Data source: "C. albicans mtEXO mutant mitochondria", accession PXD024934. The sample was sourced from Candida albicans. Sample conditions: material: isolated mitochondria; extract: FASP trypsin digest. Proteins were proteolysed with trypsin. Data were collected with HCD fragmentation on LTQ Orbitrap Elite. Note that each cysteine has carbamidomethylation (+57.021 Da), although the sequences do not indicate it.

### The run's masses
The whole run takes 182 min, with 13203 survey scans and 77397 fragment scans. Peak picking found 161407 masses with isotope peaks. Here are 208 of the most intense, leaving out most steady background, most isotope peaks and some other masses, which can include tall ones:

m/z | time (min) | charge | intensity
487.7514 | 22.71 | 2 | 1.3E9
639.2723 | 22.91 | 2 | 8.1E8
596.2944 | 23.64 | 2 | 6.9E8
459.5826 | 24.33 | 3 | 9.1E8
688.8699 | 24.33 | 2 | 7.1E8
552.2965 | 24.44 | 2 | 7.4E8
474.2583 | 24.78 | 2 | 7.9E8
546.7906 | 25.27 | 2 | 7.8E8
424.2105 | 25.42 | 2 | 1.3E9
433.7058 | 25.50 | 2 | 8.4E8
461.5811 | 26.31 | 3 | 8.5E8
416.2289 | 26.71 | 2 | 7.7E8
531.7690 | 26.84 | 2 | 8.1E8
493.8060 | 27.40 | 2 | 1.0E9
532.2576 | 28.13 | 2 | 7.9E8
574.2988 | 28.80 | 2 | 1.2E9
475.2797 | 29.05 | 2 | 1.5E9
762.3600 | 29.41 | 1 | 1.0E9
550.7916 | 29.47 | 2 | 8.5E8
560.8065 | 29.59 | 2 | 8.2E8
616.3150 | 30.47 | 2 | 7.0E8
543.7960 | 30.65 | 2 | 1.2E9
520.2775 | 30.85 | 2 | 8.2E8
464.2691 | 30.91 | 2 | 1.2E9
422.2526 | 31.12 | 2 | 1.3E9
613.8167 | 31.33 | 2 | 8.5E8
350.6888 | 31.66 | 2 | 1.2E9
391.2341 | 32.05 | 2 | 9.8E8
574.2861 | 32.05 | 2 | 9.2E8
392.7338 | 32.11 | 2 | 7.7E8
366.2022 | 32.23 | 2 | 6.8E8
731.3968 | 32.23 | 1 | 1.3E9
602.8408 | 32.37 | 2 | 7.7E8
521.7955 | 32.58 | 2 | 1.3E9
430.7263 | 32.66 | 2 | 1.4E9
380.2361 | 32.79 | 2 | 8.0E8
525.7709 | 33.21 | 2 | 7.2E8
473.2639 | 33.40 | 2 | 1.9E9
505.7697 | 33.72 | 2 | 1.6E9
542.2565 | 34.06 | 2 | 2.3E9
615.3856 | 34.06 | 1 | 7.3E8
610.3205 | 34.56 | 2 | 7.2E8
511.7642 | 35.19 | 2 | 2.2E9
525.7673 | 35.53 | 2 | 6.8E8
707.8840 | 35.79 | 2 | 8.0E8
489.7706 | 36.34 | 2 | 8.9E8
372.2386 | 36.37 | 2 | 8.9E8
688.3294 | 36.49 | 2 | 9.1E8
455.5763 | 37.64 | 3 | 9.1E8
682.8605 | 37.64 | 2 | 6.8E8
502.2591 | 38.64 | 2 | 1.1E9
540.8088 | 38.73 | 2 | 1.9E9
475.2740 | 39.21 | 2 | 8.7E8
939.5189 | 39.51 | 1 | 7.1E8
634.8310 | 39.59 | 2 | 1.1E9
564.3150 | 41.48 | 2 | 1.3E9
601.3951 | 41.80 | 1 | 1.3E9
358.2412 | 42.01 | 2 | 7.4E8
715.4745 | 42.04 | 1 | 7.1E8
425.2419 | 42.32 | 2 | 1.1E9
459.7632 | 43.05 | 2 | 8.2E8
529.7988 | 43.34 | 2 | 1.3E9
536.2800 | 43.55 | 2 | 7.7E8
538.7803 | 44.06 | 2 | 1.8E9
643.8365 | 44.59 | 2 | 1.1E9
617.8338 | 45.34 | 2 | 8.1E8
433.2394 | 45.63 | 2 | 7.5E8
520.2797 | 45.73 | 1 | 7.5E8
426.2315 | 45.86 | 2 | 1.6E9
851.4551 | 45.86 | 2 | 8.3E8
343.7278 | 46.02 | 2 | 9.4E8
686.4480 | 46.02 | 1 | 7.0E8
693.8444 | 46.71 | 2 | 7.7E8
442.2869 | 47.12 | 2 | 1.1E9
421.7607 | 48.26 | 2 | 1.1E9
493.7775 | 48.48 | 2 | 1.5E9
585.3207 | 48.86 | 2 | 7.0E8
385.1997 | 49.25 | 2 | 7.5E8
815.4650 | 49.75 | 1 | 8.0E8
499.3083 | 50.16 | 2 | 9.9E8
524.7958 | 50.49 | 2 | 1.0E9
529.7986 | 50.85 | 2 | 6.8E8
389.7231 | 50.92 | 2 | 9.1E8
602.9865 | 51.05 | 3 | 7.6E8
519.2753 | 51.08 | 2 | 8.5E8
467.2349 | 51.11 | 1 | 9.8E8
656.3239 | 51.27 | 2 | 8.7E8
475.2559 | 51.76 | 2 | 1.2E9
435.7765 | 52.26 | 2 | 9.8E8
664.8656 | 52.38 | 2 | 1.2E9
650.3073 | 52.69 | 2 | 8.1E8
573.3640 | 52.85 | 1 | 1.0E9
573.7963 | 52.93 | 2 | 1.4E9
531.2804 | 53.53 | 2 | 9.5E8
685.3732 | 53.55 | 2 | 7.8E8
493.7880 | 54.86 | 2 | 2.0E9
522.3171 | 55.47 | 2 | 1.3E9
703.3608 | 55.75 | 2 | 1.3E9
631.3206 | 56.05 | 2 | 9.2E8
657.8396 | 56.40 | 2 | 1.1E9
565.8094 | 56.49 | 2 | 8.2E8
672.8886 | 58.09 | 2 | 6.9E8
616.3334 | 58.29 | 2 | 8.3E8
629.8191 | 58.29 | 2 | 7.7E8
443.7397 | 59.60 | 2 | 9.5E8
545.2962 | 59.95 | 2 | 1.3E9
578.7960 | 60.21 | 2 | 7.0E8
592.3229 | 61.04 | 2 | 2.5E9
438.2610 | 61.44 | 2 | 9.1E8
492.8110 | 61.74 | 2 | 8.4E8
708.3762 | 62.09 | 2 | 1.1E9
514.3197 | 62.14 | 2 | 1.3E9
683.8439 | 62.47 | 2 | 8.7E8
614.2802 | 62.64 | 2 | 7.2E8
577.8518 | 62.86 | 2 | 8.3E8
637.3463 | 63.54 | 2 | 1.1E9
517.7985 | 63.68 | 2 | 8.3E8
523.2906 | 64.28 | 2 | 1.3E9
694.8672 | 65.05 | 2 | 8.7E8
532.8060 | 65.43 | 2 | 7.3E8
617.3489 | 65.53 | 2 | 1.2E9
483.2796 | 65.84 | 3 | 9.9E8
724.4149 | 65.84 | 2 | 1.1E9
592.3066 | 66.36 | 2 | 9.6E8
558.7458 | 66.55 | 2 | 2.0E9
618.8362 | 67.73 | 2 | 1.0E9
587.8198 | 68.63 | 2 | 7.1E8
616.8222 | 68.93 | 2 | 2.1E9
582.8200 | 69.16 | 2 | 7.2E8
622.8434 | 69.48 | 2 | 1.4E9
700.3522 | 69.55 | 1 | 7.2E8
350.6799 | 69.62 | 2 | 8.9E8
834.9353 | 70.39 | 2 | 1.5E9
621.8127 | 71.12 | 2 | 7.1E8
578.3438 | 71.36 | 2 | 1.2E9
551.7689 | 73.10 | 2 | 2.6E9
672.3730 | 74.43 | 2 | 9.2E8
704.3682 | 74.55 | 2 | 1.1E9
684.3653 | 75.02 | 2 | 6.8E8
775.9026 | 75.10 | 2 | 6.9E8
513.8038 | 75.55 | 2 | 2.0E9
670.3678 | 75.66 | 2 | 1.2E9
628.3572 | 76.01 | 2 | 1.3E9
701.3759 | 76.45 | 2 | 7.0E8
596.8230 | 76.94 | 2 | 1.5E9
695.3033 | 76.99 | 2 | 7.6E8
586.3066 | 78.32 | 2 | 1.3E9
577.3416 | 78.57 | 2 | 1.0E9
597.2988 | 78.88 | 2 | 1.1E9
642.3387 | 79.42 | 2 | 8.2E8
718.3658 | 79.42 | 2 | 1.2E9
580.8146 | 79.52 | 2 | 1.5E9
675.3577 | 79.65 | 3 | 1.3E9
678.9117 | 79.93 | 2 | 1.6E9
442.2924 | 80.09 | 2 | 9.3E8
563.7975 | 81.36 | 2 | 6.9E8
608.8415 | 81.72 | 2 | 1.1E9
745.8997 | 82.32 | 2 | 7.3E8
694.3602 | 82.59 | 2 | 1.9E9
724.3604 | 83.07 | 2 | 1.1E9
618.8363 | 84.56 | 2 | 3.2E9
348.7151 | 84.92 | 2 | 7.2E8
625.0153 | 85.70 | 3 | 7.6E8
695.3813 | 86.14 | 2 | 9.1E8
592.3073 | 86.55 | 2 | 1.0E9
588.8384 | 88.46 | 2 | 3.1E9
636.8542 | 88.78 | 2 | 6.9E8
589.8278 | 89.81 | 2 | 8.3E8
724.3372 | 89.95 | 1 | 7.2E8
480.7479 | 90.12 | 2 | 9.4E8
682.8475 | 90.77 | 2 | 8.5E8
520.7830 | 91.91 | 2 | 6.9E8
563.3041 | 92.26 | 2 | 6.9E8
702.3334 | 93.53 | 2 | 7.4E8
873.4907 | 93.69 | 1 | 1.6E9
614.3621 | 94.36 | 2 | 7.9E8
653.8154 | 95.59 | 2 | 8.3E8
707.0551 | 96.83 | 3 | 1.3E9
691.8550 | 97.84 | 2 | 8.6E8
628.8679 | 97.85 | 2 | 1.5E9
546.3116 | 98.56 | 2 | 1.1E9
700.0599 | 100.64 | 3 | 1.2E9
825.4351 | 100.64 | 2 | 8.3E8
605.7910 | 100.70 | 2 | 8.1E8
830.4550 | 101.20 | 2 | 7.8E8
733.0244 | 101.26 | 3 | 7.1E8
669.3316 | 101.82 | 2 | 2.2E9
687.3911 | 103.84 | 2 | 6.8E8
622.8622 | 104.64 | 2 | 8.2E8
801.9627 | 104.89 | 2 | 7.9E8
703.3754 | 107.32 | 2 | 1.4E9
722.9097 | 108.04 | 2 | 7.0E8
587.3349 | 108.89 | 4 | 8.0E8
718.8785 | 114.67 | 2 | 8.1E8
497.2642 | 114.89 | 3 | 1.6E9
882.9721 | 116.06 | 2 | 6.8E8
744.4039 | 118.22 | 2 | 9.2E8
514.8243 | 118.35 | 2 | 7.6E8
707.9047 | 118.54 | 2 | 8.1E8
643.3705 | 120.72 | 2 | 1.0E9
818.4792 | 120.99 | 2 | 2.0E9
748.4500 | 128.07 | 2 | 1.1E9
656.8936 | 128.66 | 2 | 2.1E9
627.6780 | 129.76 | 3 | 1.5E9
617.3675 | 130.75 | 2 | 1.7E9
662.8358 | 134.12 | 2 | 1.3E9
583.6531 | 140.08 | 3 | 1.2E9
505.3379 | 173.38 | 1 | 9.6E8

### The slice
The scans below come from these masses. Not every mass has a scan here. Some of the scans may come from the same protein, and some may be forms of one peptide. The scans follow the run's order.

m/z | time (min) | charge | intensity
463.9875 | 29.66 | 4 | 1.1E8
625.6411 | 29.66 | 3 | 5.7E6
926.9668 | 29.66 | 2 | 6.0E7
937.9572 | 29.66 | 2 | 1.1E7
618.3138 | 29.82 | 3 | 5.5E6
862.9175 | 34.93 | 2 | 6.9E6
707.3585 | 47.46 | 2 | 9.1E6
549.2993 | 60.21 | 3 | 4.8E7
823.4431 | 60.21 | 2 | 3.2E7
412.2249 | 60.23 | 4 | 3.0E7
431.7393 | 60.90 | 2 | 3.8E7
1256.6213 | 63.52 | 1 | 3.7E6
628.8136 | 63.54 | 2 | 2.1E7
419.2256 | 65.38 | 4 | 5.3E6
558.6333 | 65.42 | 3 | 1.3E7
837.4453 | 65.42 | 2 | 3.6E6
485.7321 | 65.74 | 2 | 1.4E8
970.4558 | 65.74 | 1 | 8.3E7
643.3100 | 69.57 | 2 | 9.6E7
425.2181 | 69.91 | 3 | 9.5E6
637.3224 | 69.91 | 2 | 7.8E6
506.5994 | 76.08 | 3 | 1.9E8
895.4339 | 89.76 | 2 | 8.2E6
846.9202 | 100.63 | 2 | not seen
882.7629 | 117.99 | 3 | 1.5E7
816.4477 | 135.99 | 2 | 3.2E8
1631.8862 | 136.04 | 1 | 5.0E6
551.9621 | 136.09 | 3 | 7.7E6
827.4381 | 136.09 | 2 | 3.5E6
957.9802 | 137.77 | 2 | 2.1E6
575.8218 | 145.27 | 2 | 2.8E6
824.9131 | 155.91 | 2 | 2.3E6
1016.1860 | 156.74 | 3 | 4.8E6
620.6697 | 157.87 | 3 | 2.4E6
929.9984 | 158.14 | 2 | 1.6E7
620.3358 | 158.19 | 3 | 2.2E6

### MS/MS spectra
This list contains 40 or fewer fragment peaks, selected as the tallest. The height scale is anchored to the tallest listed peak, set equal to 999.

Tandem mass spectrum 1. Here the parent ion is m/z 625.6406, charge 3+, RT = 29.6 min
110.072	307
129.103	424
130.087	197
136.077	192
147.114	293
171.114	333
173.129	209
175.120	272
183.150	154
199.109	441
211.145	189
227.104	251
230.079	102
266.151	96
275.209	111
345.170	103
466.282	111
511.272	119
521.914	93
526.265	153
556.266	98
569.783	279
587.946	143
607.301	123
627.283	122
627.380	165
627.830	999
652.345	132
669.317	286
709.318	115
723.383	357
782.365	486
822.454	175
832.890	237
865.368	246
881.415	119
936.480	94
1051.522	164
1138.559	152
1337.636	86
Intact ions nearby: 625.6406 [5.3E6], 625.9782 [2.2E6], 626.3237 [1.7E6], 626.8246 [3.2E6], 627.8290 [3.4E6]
Leading candidate: LPTPEPEPEKESDEKK with a sodium ion in place of a proton (+21.982 Da); the site is not settled
Posterior probability: 0.40
Could also be: something else, 0.60
From: NADH dehydrogenase [ubiquinone] iron-sulfur protein 3, mitochondrial (ALI1, A0A1D8PJ73), if the peptide is right
Assigned peaks:
y1 +K 147.11
y2 +K 275.21
y9 2+ 556.27
y11 +PE 1337.64
y11 2+ 669.32
y13 2+ +PE 782.37
y13 3+ 521.91
y14 2+ +T 832.89
y15 2+ +P 881.42
y15 3+ 587.95
b2 +LP 211.15
y1-H2O 129.10
y1-NH3 130.09
a2 183.15

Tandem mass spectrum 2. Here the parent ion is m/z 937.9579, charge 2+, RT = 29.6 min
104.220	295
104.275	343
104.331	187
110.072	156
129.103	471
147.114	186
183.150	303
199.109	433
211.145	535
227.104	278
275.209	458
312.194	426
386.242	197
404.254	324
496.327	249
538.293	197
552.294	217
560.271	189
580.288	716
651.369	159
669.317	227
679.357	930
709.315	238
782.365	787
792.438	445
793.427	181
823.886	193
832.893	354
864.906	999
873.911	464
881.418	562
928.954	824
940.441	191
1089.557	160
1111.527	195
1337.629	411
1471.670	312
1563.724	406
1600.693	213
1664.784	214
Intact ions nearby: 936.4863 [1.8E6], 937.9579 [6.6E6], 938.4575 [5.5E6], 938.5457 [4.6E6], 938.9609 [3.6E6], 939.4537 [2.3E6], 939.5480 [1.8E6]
Leading candidate: LPTPEPEPEKESDEKK + a sodium ion in place of a proton (+21.982 Da) (site open)
Posterior probability: 0.90
Could also be: none
From: NADH dehydrogenase [ubiquinone] iron-sulfur protein 3, mitochondrial (ALI1, A0A1D8PJ73)
Assigned peaks:
y1 +K 147.11
y2 +K 275.21
y3 +E 404.25
y9 1089.56
y11 +PE[+21.9819] 1337.63
y11 2+ 669.32
y13 +PE 1563.72
y13 2+ 782.37
y14 +T 1664.78
y14 2+ 832.89
y15 2+ +P 881.42
b2 +LP 211.15
b3 +T 312.19
b5 +PE 538.29
b13 1471.67
b15 2+ +EK 864.91
y1-H2O 129.10
y3-H2O 386.24
y14-H2O 2+ 823.89
a2 183.15
precursor-H2O 2+ 928.95
int PT 199.11
int PE 227.10

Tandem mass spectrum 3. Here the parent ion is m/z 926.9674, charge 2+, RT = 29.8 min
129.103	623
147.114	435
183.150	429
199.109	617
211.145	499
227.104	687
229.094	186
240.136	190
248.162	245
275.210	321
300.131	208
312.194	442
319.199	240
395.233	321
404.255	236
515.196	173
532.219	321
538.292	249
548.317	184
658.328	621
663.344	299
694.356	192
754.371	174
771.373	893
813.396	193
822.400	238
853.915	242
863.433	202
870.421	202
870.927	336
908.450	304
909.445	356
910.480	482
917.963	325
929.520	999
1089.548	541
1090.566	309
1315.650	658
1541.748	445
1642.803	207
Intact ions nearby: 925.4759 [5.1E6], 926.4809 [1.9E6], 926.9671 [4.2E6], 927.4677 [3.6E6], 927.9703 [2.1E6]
Compared with scan 2, this peptide measures about 21.98 Da lighter. The peaks in common include scan 2's b2, b3, b5, y1, y2, y3 and y9. Shifted by that mass, divided by the ion's charge: scan 2's b15 2+ to 853.92, y11 to 1315.65, y11 2+ to 658.33, y13 to 1541.75, y13 2+ to 771.37.
Leading candidate: LPTPEPEPEKESDEKK
Posterior probability: 0.99
Could also be: none
From: NADH dehydrogenase [ubiquinone] iron-sulfur protein 3, mitochondrial (ALI1, A0A1D8PJ73)
Assigned peaks:
y1 +K 147.11
y2 +K 275.21
y3 +E 404.26
y9 1089.55
y11 +PE 1315.65
y11 2+ 658.33
y13 +PE 1541.75
y13 2+ 771.37
y14 +T 1642.80
y15 2+ +P 870.42
b2 +LP 211.15
b3 +T 312.19
b5 +PE 538.29
b15 2+ 853.92
y1-H2O 129.10
y14-NH3 2+ 813.40
a2 183.15
precursor-H2O 2+ 917.96
int PT 199.11
int PE 227.10
y15 2+ isotope 870.93

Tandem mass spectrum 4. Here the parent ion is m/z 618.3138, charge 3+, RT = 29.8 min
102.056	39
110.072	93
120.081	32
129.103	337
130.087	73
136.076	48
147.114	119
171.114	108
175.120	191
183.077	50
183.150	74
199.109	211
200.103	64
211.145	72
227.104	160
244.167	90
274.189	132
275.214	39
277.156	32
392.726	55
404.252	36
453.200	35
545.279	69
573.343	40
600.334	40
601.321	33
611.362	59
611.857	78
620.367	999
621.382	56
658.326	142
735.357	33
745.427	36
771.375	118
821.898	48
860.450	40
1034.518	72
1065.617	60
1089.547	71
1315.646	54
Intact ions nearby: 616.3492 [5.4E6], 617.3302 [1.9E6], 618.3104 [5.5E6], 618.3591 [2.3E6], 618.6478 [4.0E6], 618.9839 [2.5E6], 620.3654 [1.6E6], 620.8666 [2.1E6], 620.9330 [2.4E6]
Same neutral mass as scan 3, in a different charge state and at about the same time. The peaks in common include scan 3's b2, y1, y3, y9, y11, y11 2+ and y13 2+.
Leading candidate: LPTPEPEPEKESDEKK
Posterior probability: 0.90
Could also be: none
From: NADH dehydrogenase [ubiquinone] iron-sulfur protein 3, mitochondrial (ALI1, A0A1D8PJ73)
Assigned peaks:
y1 +K 147.11
y3 +EK 404.25
y6 +ESD 735.36
y9 +PEK 1089.55
y9 2+ 545.28
y11 +PE 1315.65
y11 2+ 658.33
y13 2+ +PE 771.38
y14 2+ +T 821.90
b2 +LP 211.15
y1-H2O 129.10
y1-NH3 130.09
a2 183.15
int PEPE 453.20
immonium E 102.06

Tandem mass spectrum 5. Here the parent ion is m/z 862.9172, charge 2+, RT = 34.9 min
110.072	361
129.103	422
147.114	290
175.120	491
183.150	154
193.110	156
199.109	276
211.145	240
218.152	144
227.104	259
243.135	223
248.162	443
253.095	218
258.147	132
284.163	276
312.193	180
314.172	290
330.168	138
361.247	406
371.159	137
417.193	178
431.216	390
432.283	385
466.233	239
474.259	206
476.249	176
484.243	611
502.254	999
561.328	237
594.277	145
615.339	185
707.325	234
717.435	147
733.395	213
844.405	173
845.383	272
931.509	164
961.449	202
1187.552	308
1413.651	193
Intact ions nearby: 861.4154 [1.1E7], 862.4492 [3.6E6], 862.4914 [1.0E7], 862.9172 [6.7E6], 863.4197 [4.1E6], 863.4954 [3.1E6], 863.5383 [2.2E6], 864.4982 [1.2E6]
Relative to scan 4, this peptide measures about 128.10 Da lighter. Shared peaks include that scan's b2 and y1. Shifted by that mass, divided by the ion's charge: that scan's y9 to 961.45 (y8 here), y11 to 1187.55 (y10 here), y11 2+ to 594.28 (y10 2+ here), y13 2+ to 707.33 (y12 2+ here).
Leading candidate: LPTPEPEPEKESDEK
Posterior probability: 0.90
Could also be: none
From: NADH dehydrogenase [ubiquinone] iron-sulfur protein 3, mitochondrial (ALI1, A0A1D8PJ73)
Assigned peaks:
y1 +K 147.11
y8 961.45
y10 +PE 1187.55
y10 2+ 594.28
y12 +PE 1413.65
y12 2+ 707.33
b2 +LP 211.15
b3 +T 312.19
y1-H2O 129.10
y2-H2O 258.15
a2 183.15

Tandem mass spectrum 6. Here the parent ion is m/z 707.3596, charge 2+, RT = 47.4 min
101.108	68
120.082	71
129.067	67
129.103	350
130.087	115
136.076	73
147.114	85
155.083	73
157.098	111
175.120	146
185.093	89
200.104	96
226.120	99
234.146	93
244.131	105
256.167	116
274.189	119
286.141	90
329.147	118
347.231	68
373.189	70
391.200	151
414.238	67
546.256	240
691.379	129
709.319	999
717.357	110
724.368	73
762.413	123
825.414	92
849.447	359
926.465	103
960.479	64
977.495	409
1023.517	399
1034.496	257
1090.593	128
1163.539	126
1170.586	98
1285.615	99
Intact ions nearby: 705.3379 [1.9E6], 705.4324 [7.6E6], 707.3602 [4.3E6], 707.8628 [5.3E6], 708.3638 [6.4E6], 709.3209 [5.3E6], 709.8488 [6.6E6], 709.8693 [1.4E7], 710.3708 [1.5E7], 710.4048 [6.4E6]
Leading candidate: KDFPTTGYTEVR
Posterior probability: 0.99
Could also be: none
From: NADH dehydrogenase [ubiquinone] iron-sulfur protein 3, mitochondrial (ALI1, A0A1D8PJ73)
Assigned peaks:
y1 +R 175.12
y2 +V 274.19
y6 724.37
y7 +T 825.41
y8 +T 926.47
y9 +P 1023.52
y10 +F 1170.59
y11 +D 1285.62
b2 +KD 244.13
b3 +F 391.20
b2-H2O 226.12
b3-H2O 373.19
a1 101.11
immonium F 120.08
immonium Y 136.08

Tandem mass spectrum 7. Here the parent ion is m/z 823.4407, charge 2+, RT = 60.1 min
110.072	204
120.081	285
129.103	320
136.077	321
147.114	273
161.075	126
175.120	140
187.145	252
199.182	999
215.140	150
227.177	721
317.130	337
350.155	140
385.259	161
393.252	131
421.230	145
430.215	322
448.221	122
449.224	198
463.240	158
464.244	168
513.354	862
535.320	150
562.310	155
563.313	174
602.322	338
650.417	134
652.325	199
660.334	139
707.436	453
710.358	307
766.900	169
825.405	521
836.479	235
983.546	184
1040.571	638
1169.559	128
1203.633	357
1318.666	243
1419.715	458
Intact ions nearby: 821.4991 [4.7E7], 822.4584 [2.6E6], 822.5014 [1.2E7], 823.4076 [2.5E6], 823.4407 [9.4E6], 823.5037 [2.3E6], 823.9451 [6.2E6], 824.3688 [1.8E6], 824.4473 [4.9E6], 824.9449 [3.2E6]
Leading candidate: ILTDYGFEGHPLRK
Posterior probability: 0.99
Could also be: none
From: NADH dehydrogenase [ubiquinone] iron-sulfur protein 3, mitochondrial (ALI1, A0A1D8PJ73)
Assigned peaks:
y1 +K 147.11
y4 +PLR 513.35
y5 +H 650.42
y6 +G 707.44
y7 +E 836.48
y8 +F 983.55
y9 +G 1040.57
y10 +Y 1203.63
y10 2+ 602.32
y11 +D 1318.67
y12 +T 1419.72
y12 2+ 710.36
y13 2+ +L 766.90
b2 +IL 227.18
y1-H2O 129.10
a2 199.18
int LT-CO 187.15
int LT 215.14
immonium H 110.07
immonium F 120.08
immonium Y 136.08

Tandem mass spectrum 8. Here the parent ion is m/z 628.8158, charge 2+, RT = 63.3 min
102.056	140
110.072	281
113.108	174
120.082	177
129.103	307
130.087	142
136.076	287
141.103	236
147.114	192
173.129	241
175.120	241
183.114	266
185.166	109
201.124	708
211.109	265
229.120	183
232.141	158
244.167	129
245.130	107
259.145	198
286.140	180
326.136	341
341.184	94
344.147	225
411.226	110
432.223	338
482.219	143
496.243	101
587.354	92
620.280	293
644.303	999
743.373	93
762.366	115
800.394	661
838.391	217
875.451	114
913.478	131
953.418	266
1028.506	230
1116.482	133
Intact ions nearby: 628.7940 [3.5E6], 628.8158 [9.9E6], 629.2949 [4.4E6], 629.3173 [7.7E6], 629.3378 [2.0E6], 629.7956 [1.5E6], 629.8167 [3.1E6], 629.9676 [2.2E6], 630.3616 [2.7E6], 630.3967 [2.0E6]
Leading candidate: EVDIGVPDAEGR
Posterior probability: 0.99
Could also be: none
From: AAA family ATPase (CDC48, Q59WG3)
Assigned peaks:
y1 +R 175.12
y2 +G 232.14
y4 +AE 432.22
y6 +PD 644.30
y7 +V 743.37
y8 +G 800.39
y9 +I 913.48
y10 +D 1028.51
b2 +EV 229.12
b3 +D 344.15
b2-H2O 211.11
b3-H2O 326.14
b5-H2O 496.24
a1 102.06
a2 201.12
int DIG 286.14

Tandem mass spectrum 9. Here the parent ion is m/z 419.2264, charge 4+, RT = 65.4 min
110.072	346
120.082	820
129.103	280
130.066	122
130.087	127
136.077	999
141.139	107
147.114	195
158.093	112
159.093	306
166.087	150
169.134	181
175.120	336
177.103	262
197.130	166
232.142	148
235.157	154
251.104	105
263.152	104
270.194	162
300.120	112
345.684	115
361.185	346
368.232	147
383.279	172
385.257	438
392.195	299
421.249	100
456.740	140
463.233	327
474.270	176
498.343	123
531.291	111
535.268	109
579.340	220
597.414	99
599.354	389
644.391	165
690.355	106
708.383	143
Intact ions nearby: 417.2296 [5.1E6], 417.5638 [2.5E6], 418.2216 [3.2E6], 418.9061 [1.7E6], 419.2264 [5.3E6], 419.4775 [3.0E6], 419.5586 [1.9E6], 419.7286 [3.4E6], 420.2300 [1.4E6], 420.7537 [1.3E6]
Leading candidate: RILTDYGFEGHPLR
Posterior probability: 0.99
Could also be: none
From: NADH dehydrogenase [ubiquinone] iron-sulfur protein 3, mitochondrial (ALI1, A0A1D8PJ73)
Assigned peaks:
y1 +R 175.12
y3 +PL 385.26
y5 +GH 579.34
y6 +E 708.38
y8 2+ +GF 456.74
b2 +RI 270.19
b3 +L 383.28
b5 +TD 599.35
y1-NH3 158.09
y3-NH3 368.23
immonium H 110.07
immonium F 120.08
immonium Y 136.08

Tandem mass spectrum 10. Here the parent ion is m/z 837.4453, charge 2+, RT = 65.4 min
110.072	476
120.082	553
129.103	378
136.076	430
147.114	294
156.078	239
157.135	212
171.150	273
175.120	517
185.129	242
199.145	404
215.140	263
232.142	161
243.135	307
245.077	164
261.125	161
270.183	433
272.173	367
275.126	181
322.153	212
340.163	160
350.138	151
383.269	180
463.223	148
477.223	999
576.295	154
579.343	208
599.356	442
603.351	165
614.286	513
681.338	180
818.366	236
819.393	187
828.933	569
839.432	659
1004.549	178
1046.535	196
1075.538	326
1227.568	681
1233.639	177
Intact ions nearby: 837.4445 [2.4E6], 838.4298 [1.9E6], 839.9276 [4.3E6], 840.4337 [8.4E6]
The same neutral mass as scan 9, at another charge and at about the same time. The peaks in common include that scan's b5, y1 and y5.
Leading candidate: RILTDYGFEGHPLR
Posterior probability: 0.90
Could also be: none
From: NADH dehydrogenase [ubiquinone] iron-sulfur protein 3, mitochondrial (ALI1, A0A1D8PJ73)
Assigned peaks:
y1 +R 175.12
y5 579.34
y9 1075.54
b5 599.36
precursor-NH3 2+ 828.93
immonium H 110.07
immonium F 120.08
immonium Y 136.08

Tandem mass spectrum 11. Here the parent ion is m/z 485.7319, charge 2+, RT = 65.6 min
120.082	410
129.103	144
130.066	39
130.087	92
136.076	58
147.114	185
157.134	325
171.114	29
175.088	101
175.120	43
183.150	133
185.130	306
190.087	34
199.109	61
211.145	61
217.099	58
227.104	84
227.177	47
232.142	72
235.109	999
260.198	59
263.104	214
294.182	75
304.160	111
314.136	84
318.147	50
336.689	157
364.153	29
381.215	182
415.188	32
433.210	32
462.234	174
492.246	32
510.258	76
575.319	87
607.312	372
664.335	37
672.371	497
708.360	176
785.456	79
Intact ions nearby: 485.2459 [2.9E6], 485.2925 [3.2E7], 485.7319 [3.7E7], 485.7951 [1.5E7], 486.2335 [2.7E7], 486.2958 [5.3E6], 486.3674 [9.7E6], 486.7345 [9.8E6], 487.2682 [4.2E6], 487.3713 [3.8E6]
Leading candidate: DFTPESFK
Posterior probability: 0.99
Could also be: none
From: NADH dehydrogenase [ubiquinone] iron-sulfur protein 3, mitochondrial (ALI1, A0A1D8PJ73)
Assigned peaks:
y1 +K 147.11
y2 +F 294.18
y3 +S 381.22
y4 +E 510.26
y5 +P 607.31
y5 2+ 304.16
y6 +T 708.36
b2 +DF 263.10
b3 +T 364.15
y1-H2O 129.10
y1-NH3 130.09
y4-H2O 492.25
a2 235.11
int TP-CO 171.11
int TP 199.11
int PE 227.10
int PES 314.14
immonium F 120.08
Likely interfering peptide: AILPITEGR (2+), giving y1 175.12, b2 185.13, y2 232.14, y4 462.23, y5 575.32, y6 672.37, y7 785.46

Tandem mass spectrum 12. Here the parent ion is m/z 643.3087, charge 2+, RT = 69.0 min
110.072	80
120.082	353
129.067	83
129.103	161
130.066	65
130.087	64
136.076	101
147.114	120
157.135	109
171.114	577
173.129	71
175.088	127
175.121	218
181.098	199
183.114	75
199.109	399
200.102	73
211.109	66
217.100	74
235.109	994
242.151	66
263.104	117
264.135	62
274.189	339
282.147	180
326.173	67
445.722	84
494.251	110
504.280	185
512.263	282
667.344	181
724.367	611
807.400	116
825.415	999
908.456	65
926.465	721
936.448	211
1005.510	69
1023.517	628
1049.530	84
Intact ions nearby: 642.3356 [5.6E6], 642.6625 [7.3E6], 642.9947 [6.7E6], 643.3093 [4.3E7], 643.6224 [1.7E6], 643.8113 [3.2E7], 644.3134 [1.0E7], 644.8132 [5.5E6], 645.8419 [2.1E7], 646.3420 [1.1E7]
Compared with scan 6, the neutral mass is about 128.10 Da lighter. Shared peaks include scan 6's y1, y2, y6, y7, y8 and y9. Moved by the same mass: that scan's b3 to 263.10 (b2 here).
Leading candidate: DFPTTGYTEVR
Posterior probability: 0.99
Could also be: none
From: NADH dehydrogenase [ubiquinone] iron-sulfur protein 3, mitochondrial (ALI1, A0A1D8PJ73)
Assigned peaks:
y1 +R 175.12
y2 +V 274.19
y4 +TE 504.28
y5 +Y 667.34
y6 +G 724.37
y7 +T 825.42
y8 +T 926.47
y9 +P 1023.52
y9 2+ 512.26
b2 +DF 263.10
y7-H2O 807.40
y8-H2O 908.46
y9-H2O 1005.51
a2 235.11
int PT-CO 171.11
int PT-H2O 181.10
int PT 199.11
immonium F 120.08
immonium Y 136.08

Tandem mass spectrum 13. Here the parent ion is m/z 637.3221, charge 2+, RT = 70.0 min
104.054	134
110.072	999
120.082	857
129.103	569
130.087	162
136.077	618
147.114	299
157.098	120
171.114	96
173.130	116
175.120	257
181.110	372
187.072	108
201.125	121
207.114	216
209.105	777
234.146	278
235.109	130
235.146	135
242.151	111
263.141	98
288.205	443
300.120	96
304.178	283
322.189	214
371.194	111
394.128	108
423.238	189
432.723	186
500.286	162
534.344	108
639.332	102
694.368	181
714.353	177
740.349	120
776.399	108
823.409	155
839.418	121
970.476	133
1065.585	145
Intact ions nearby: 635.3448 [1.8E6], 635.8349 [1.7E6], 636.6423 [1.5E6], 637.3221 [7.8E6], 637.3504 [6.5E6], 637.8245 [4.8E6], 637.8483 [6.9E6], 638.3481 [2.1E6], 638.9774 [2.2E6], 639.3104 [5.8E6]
Leading candidate: GVFFEGHPDLR
Posterior probability: 0.99
Could also be: none
From: NADH dehydrogenase [ubiquinone] iron-sulfur protein 3, mitochondrial (ALI1, A0A1D8PJ73)
Assigned peaks:
y1 +R 175.12
y2 +L 288.21
y4 +PD 500.29
y6 +GH 694.37
y7 +E 823.41
y8 +F 970.48
b2 +GV 157.10
a2 129.10
immonium H 110.07
immonium F 120.08

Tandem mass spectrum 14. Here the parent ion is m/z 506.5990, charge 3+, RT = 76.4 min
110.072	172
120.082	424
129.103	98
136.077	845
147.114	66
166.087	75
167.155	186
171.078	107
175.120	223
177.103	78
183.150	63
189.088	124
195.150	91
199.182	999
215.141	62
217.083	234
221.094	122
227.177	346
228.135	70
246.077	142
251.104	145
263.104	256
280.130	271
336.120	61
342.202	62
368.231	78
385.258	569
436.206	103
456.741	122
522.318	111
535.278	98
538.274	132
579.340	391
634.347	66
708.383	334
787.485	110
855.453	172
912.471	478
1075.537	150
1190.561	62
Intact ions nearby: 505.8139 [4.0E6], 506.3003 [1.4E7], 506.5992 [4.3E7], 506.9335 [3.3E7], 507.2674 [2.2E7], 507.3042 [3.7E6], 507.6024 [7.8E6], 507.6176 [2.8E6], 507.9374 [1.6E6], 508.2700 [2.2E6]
Compared with scan 7, the neutral mass is about 128.09 Da lighter. Shared peaks include that scan's b2. Shifted by that mass: scan 7's y4 to 385.26 (y3 here), y5 to 522.32 (y4 here), y6 to 579.34 (y5 here), y7 to 708.38 (y6 here), y8 to 855.45 (y7 here).
Leading candidate: ILTDYGFEGHPLR
Posterior probability: 0.99
Could also be: none
From: NADH dehydrogenase [ubiquinone] iron-sulfur protein 3, mitochondrial (ALI1, A0A1D8PJ73)
Assigned peaks:
y1 +R 175.12
y3 +PL 385.26
y4 +H 522.32
y5 +G 579.34
y6 +E 708.38
y7 +F 855.45
y8 +G 912.47
y8 2+ 456.74
y9 +Y 1075.54
y9 2+ 538.27
y10 +D 1190.56
b2 +IL 227.18
y3-NH3 368.23
a2 199.18
int TD-CO 189.09
int LT 215.14
int TD 217.08
int YG 221.09
int DYG 336.12
immonium H 110.07
immonium F 120.08
immonium Y 136.08

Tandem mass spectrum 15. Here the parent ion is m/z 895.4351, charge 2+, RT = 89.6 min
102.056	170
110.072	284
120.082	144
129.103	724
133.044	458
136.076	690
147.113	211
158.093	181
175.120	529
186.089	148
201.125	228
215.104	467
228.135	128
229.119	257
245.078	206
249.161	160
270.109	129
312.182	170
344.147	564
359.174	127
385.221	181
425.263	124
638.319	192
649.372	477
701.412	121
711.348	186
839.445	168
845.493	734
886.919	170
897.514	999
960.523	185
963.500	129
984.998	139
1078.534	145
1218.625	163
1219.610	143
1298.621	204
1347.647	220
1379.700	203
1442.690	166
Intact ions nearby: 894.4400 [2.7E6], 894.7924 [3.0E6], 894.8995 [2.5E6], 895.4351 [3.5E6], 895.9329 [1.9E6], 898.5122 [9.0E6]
Leading candidate: VDEVEEEDPVPYITR
Posterior probability: 0.99
Could also be: none
From: AAA family ATPase (CDC48, Q59WG3)
Assigned peaks:
y1 +R 175.12
y5 649.37
y7 +PV 845.49
y8 +D 960.52
y11 +EEE 1347.65
b2 +VD 215.10
b3 +E 344.15
y1-NH3 158.09
precursor-NH3 2+ 886.92
immonium E 102.06
immonium Y 136.08
Likely interfering peptide: NACGSGYDFDIYIHR (2+), giving b2 186.09, y2 312.18, y3 425.26, y5 701.41, y8 1078.53, y10 1298.62

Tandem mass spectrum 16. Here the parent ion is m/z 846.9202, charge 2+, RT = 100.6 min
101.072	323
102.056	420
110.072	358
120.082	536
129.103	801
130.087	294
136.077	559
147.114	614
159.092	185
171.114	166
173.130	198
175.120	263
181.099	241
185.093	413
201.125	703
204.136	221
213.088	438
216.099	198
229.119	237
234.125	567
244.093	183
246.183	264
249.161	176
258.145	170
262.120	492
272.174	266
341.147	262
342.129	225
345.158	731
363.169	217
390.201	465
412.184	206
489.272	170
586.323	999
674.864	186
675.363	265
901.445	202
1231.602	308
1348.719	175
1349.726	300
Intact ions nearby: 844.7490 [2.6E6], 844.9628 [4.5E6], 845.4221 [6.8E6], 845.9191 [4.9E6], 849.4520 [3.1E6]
Leading candidate: NFTVGSSVWEPVGEGK
Posterior probability: 0.99
Could also be: none
From: NADH dehydrogenase [ubiquinone] iron-sulfur protein 3, mitochondrial (ALI1, A0A1D8PJ73)
Assigned peaks:
y1 +K 147.11
y2 +G 204.14
y4 +GE 390.20
y5 +V 489.27
y6 +P 586.32
y8 +WE 901.45
y12 1231.60
b2 +NF 262.12
b3 +T 363.17
y1-H2O 129.10
y1-NH3 130.09
b3-H2O 345.16
a2 234.13
int TV-CO 173.13
int TV 201.13
int GEG 244.09
int TVG 258.15
immonium E 102.06
immonium F 120.08
immonium W 159.09

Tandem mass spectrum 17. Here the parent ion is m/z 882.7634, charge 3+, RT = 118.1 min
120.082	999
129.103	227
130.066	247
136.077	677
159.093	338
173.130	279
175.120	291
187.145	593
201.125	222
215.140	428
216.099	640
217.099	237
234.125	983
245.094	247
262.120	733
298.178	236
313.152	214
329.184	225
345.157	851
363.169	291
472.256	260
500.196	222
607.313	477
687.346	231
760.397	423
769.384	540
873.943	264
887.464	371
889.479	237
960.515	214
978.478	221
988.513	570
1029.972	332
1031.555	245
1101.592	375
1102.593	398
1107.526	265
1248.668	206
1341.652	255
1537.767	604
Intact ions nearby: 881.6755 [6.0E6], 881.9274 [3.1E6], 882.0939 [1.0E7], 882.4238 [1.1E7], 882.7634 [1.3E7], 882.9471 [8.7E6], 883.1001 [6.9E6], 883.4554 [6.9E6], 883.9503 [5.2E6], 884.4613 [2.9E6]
Leading candidate: NFTVGSSVWEPVGEGKDFTPESFK picked at isotope +2
Posterior probability: 0.90
Could also be: none
From: NADH dehydrogenase [ubiquinone] iron-sulfur protein 3, mitochondrial (ALI1, A0A1D8PJ73)
Assigned peaks:
y5 607.31
y12 1341.65
y14 +PV 1537.77
y14 2+ 769.38
b2 +NF 262.12
b3 +T 363.17
b9 978.48
b10 +E 1107.53
y1-H2O 129.10
b2-NH3 245.09
b3-H2O 345.16
a2 234.13
int TV-CO 173.13
int TV 201.13
immonium F 120.08
immonium W 159.09

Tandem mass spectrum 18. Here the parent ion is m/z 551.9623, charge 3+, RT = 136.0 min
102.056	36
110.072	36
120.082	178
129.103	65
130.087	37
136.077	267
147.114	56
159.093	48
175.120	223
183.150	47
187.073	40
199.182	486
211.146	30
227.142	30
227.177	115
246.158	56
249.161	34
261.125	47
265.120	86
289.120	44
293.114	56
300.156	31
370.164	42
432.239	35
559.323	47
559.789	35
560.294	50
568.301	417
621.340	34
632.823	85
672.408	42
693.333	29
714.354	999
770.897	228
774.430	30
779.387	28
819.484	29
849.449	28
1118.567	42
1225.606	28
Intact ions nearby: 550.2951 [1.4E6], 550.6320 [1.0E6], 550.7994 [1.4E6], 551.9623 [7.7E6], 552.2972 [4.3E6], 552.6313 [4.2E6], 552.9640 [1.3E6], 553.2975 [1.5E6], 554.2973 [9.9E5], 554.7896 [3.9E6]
Leading candidate: IIYEPLELTQAWR and a sodium ion in place of a proton (+21.982 Da), position not fixed by the fragments
Posterior probability: 0.90
Could also be: none
From: NADH dehydrogenase [ubiquinone] iron-sulfur protein 3, mitochondrial (ALI1, A0A1D8PJ73)
Assigned peaks:
y1 +R 175.12
y3 +AW 432.24
y4 +Q 560.29
y6 +LT 774.43
y9 2+ +PLE[+21.9819] 568.30
y10 2+ +E 632.82
y11 2+ +Y 714.35
y12 2+ +I 770.90
b2 +II 227.18
y9-NH3 1118.57
y9-NH3 2+ 559.79
a2 199.18
int PL-CO 183.15
int PL 211.15
int LE[+21.9819] 265.12
int YE 293.11
immonium E 102.06
immonium Y 136.08
immonium W 159.09

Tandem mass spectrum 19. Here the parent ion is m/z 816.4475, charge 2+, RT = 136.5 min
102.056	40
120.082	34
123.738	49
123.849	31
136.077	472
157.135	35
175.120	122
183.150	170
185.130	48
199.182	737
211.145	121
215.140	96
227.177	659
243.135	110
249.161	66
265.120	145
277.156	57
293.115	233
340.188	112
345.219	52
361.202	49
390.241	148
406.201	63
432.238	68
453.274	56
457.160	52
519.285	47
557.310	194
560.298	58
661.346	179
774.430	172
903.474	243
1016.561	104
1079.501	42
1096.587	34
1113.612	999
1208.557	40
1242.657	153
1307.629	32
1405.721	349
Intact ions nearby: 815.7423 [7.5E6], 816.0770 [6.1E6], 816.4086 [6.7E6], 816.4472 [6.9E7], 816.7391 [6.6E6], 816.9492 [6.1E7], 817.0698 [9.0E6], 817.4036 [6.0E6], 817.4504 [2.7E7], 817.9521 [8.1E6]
Relative to scan 18, the neutral mass is about 21.98 Da lighter. Shared peaks include that scan's b2, y1, y3, y4 and y6. Moved by the same mass, divided by the ion's charge: that scan's y9 2+ to 557.31.
Leading candidate: IIYEPLELTQAWR
Posterior probability: 0.99
Could also be: none
From: NADH dehydrogenase [ubiquinone] iron-sulfur protein 3, mitochondrial (ALI1, A0A1D8PJ73)
Assigned peaks:
y1 +R 175.12
y2 +W 361.20
y3 +A 432.24
y4 +Q 560.30
y5 +T 661.35
y6 +L 774.43
y7 +E 903.47
y8 +L 1016.56
y9 +P 1113.61
y9 2+ 557.31
y10 +E 1242.66
y11 +Y 1405.72
b2 +II 227.18
b3 +Y 390.24
b4 +E 519.29
y9-NH3 1096.59
a2 199.18
int PL-CO 183.15
int PL 211.15
int LT 215.14
int LE 243.14
int IY-CO 249.16
int YE-CO 265.12
int IY 277.16
int YE 293.12
int EPL 340.19
int IYE 406.20
int PLEL 453.27
immonium E 102.06
immonium Y 136.08

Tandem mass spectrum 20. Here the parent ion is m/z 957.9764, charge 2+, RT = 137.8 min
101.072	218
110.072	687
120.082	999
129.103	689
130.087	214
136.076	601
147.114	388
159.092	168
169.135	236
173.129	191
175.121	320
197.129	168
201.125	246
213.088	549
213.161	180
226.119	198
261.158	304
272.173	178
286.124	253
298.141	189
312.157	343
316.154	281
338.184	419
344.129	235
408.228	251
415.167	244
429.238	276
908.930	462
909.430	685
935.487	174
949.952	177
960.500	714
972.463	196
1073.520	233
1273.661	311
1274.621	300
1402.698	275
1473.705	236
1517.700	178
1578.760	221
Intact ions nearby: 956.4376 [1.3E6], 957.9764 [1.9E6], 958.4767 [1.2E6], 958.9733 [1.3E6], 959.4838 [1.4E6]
Leading candidate: DTVLIVLADDDMPDGVAR
Posterior probability: 0.50
Could also be: WPRMTYTEAIEYLNK, 0.15; something else, 0.35
Another sequence also explains some of the peaks.
From: AAA family ATPase (CDC48, Q59WG3), if the peptide is right
Assigned peaks (best match):
y1 +R 175.12
b3 +DTV 316.15
b4 +L 429.24
b3-H2O 298.14

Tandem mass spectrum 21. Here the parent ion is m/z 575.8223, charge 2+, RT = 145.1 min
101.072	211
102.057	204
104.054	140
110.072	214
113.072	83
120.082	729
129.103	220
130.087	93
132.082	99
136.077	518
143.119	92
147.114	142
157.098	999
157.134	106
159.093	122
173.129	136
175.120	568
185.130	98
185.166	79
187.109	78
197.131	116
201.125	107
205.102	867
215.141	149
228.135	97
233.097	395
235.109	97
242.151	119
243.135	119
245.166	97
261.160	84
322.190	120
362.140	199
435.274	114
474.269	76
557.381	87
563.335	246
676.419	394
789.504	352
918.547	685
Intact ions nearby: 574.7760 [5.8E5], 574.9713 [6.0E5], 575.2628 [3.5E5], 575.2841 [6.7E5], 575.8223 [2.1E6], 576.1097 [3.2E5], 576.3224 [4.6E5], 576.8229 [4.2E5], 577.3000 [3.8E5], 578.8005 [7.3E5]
Leading candidate: TMELLQLFR
Posterior probability: 0.99
Could also be: none
From: AAA family ATPase (CDC48, Q59WG3)
Assigned peaks:
y1 +R 175.12
y2 +F 322.19
y3 +L 435.27
y4 +Q 563.34
y5 +L 676.42
y6 +L 789.50
y7 +E 918.55
b2 +TM 233.10
b3 +E 362.14
a2 205.10
int EL-CO 215.14
int LQ 242.15
int EL 243.14
int LF 261.16
immonium Q 101.07
immonium E 102.06
immonium M 104.05
immonium F 120.08

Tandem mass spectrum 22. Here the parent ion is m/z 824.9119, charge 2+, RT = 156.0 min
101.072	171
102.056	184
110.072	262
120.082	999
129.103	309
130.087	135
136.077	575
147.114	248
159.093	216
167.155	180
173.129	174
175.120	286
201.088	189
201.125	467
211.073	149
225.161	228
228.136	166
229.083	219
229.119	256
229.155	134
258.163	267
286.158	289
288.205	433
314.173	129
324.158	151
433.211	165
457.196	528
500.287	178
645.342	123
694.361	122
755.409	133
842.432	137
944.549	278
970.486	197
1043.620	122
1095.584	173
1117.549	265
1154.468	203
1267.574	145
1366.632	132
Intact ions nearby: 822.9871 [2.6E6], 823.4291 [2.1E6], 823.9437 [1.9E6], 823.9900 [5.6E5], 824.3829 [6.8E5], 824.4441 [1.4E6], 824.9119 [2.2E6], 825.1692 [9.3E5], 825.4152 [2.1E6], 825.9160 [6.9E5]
Relative to scan 13, the neutral mass is about 375.18 Da heavier. The peaks in common include scan 13's y1, y2, y4, y6 and y8.
Leading candidate: DLFGVFFEGHPDLR
Posterior probability: 0.99
Could also be: none
From: NADH dehydrogenase [ubiquinone] iron-sulfur protein 3, mitochondrial (ALI1, A0A1D8PJ73)
Assigned peaks:
y1 +R 175.12
y2 +L 288.21
y4 +PD 500.29
y6 +GH 694.36
y8 +FE 970.49
y9 +F 1117.55
b2 +DL 229.12
b4 +FG 433.21
a2 201.13
immonium E 102.06
immonium H 110.07
immonium F 120.08

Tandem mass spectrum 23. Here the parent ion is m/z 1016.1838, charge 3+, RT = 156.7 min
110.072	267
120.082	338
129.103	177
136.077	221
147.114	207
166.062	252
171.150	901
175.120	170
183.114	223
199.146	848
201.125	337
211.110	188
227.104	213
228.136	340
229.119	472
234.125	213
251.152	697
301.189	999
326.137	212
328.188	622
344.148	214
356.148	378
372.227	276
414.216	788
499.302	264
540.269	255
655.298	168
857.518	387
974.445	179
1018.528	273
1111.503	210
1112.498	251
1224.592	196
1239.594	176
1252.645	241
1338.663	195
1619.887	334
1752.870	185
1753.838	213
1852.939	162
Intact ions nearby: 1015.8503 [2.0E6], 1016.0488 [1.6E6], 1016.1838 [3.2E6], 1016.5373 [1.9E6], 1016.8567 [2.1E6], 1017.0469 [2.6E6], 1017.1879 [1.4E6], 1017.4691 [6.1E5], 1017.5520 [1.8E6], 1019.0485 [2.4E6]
Leading candidate: VVEVDPEEIAIVAQDTIIHCEGEPINR picked at isotope +1
Posterior probability: 0.90
Could also be: none
From: AAA family ATPase (CDC48, Q59WG3)
Assigned peaks:
y1 +R 175.12
y4 +PIN 499.30
y8 974.45
y9 +H 1111.50
y10 +I 1224.59
y15 1752.87
y18 2+ +AIV 1018.53
y22 2+ 1252.65
b2 +VV 199.15
b3 +E 328.19
a2 171.15
int EVD-H2O 326.14
int EVD 344.15
int PEE 356.15
int PEEIA 540.27
immonium H 110.07
y9 isotope 1112.50

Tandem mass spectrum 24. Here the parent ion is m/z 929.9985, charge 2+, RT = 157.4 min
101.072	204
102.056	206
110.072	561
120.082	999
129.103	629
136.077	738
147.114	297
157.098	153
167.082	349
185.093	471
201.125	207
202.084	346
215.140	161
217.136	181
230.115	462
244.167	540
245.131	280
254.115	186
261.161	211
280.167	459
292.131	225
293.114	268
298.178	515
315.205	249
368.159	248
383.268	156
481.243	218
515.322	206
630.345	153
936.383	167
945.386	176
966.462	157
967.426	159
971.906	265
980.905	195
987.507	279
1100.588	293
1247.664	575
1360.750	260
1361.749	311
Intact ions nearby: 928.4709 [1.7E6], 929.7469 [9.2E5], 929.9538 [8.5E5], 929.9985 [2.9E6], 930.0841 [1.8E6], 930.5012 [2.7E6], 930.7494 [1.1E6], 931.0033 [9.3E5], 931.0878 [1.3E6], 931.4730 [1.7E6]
Leading candidate: NSPSIIFIDEIDSIAPK
Posterior probability: 0.99
Could also be: none
From: AAA family ATPase (CDC48, Q59WG3)
Assigned peaks:
y1 +K 147.11
y2 +P 244.17
y3 +A 315.21
y5 +SI 515.32
y6 +D 630.35
y10 1100.59
y11 +F 1247.66
y12 +I 1360.75
b2 +NS 202.08
b9 987.51
y1-H2O 129.10
y3-NH3 298.18
b4-H2O 368.16
b5-H2O 481.24
int SP-CO 157.10
int SP-H2O 167.08
int SP 185.09
int SI 201.13
int IF 261.16
immonium E 102.06
immonium F 120.08
y12 isotope 1361.75

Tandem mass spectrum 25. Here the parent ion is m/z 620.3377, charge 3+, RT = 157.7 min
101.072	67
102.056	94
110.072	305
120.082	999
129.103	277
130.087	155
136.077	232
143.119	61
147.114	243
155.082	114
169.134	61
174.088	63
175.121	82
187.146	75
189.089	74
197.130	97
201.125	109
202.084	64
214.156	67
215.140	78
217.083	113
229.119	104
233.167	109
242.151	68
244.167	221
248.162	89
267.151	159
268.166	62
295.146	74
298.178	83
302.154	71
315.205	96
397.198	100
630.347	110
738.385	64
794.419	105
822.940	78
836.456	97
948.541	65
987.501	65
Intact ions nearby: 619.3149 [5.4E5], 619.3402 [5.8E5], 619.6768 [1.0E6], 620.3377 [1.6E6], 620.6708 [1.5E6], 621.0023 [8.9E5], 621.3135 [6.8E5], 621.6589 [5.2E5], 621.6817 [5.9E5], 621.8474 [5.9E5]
The same neutral mass as scan 24, in a different charge state and at about the same time. The peaks in common include that scan's b2, y1, y2, y3 and y6.
Leading candidate: NSPSIIFIDEIDSIAPK
Posterior probability: 0.90
Could also be: none
From: AAA family ATPase (CDC48, Q59WG3)
Assigned peaks:
y1 +K 147.11
y2 +P 244.17
y3 +A 315.21
y6 +DSI 630.35
b2 +NS 202.08
y1-H2O 129.10
y1-NH3 130.09
y3-NH3 298.18
a2 174.09
immonium E 102.06
immonium F 120.08

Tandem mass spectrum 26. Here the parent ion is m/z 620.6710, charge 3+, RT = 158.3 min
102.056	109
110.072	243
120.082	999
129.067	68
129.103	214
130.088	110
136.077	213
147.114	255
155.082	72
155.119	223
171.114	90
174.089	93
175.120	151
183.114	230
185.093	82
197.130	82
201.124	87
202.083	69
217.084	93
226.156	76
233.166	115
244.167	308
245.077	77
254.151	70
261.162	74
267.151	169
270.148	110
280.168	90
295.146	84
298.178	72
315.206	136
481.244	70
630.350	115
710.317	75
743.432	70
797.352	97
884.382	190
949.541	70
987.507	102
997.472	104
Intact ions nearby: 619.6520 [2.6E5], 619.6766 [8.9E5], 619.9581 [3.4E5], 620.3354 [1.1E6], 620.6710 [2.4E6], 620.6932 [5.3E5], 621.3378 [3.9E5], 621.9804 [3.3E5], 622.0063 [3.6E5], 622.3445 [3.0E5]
Leading candidate: NSPSIIFIDEIDSIAPK picked at isotope +1
Posterior probability: 0.90
Could also be: none
From: AAA family ATPase (CDC48, Q59WG3)
Assigned peaks:
y1 +K 147.11
y2 +P 244.17
y3 +A 315.21
y6 +DSI 630.35
y7 +I 743.43
b2 +NS 202.08
b9 987.51
y1-H2O 129.10
y1-NH3 130.09
y2-H2O 226.16
y3-NH3 298.18
b5-H2O 481.24
a2 174.09
int SI-H2O 183.11
int SP 185.09
int SI 201.12
int DE-CO 217.08
int IF-CO 233.17
int DE 245.08
int IF 261.16
immonium E 102.06
immonium F 120.08

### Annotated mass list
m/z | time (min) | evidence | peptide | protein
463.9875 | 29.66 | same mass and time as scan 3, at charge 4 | LPTPEPEPEKESDEKK | ALI1
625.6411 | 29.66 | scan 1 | LPTPEPEPEKESDEKK with a sodium ion in place of a proton (+21.982 Da); the site is not settled (only a guess) | ALI1, if the peptide is right
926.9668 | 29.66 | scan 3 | LPTPEPEPEKESDEKK | ALI1
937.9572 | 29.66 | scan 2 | LPTPEPEPEKESDEKK plus a sodium ion in place of a proton (+21.982 Da), site not determined | ALI1
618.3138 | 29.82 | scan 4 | LPTPEPEPEKESDEKK | ALI1
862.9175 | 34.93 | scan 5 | LPTPEPEPEKESDEK | ALI1
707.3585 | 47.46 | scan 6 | KDFPTTGYTEVR | ALI1
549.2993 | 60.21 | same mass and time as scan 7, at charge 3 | ILTDYGFEGHPLRK | ALI1
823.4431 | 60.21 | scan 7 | ILTDYGFEGHPLRK | ALI1
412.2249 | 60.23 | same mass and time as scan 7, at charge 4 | ILTDYGFEGHPLRK | ALI1
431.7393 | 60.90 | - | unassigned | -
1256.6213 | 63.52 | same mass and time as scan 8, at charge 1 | EVDIGVPDAEGR | CDC48
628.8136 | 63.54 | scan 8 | EVDIGVPDAEGR | CDC48
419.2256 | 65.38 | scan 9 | RILTDYGFEGHPLR | ALI1
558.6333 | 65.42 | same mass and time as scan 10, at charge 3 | RILTDYGFEGHPLR | ALI1
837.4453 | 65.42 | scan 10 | RILTDYGFEGHPLR | ALI1
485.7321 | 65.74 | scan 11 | DFTPESFK | ALI1
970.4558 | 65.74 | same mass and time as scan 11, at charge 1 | DFTPESFK | ALI1
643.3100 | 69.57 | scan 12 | DFPTTGYTEVR | ALI1
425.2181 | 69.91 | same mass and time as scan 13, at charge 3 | GVFFEGHPDLR | ALI1
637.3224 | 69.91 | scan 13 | GVFFEGHPDLR | ALI1
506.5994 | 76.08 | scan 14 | ILTDYGFEGHPLR | ALI1
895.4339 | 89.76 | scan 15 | VDEVEEEDPVPYITR | CDC48
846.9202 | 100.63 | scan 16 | NFTVGSSVWEPVGEGK | ALI1
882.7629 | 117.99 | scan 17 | NFTVGSSVWEPVGEGKDFTPESFK picked at isotope +2 | ALI1
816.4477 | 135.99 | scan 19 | IIYEPLELTQAWR | ALI1
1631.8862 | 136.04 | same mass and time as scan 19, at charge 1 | IIYEPLELTQAWR | ALI1
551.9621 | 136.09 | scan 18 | IIYEPLELTQAWR and a sodium ion in place of a proton (+21.982 Da), position not fixed by the fragments | ALI1
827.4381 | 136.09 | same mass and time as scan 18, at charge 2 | IIYEPLELTQAWR and a sodium ion in place of a proton (+21.982 Da), position not fixed by the fragments | ALI1
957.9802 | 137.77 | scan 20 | DTVLIVLADDDMPDGVAR (only a guess) | CDC48, if the peptide is right
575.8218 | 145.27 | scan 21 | TMELLQLFR | CDC48
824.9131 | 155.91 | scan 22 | DLFGVFFEGHPDLR | ALI1
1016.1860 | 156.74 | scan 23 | VVEVDPEEIAIVAQDTIIHCEGEPINR picked at isotope +1 | CDC48
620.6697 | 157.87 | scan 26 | NSPSIIFIDEIDSIAPK picked at isotope +1 | CDC48
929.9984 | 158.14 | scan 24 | NSPSIIFIDEIDSIAPK | CDC48
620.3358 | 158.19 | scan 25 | NSPSIIFIDEIDSIAPK | CDC48

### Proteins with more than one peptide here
- Scans 2, 3, 4, 5, 6, 7, 9, 10, 11, 12, 13, 14, 16, 17, 18, 19 and 22: 13 peptides of NADH dehydrogenase [ubiquinone] iron-sulfur protein 3, mitochondrial (ALI1, A0A1D8PJ73). These scans cover residues 180-219 and 227-279 of its 279 residues. Scan 1 may belong here too.
- Scans 8, 15, 21, 23, 24, 25 and 26: 5 peptides of AAA family ATPase (CDC48, Q59WG3). These scans cover residues 56-64, 176-202, 307-323, 377-388 and 739-753 of its 826 residues. Scan 20 may belong here too.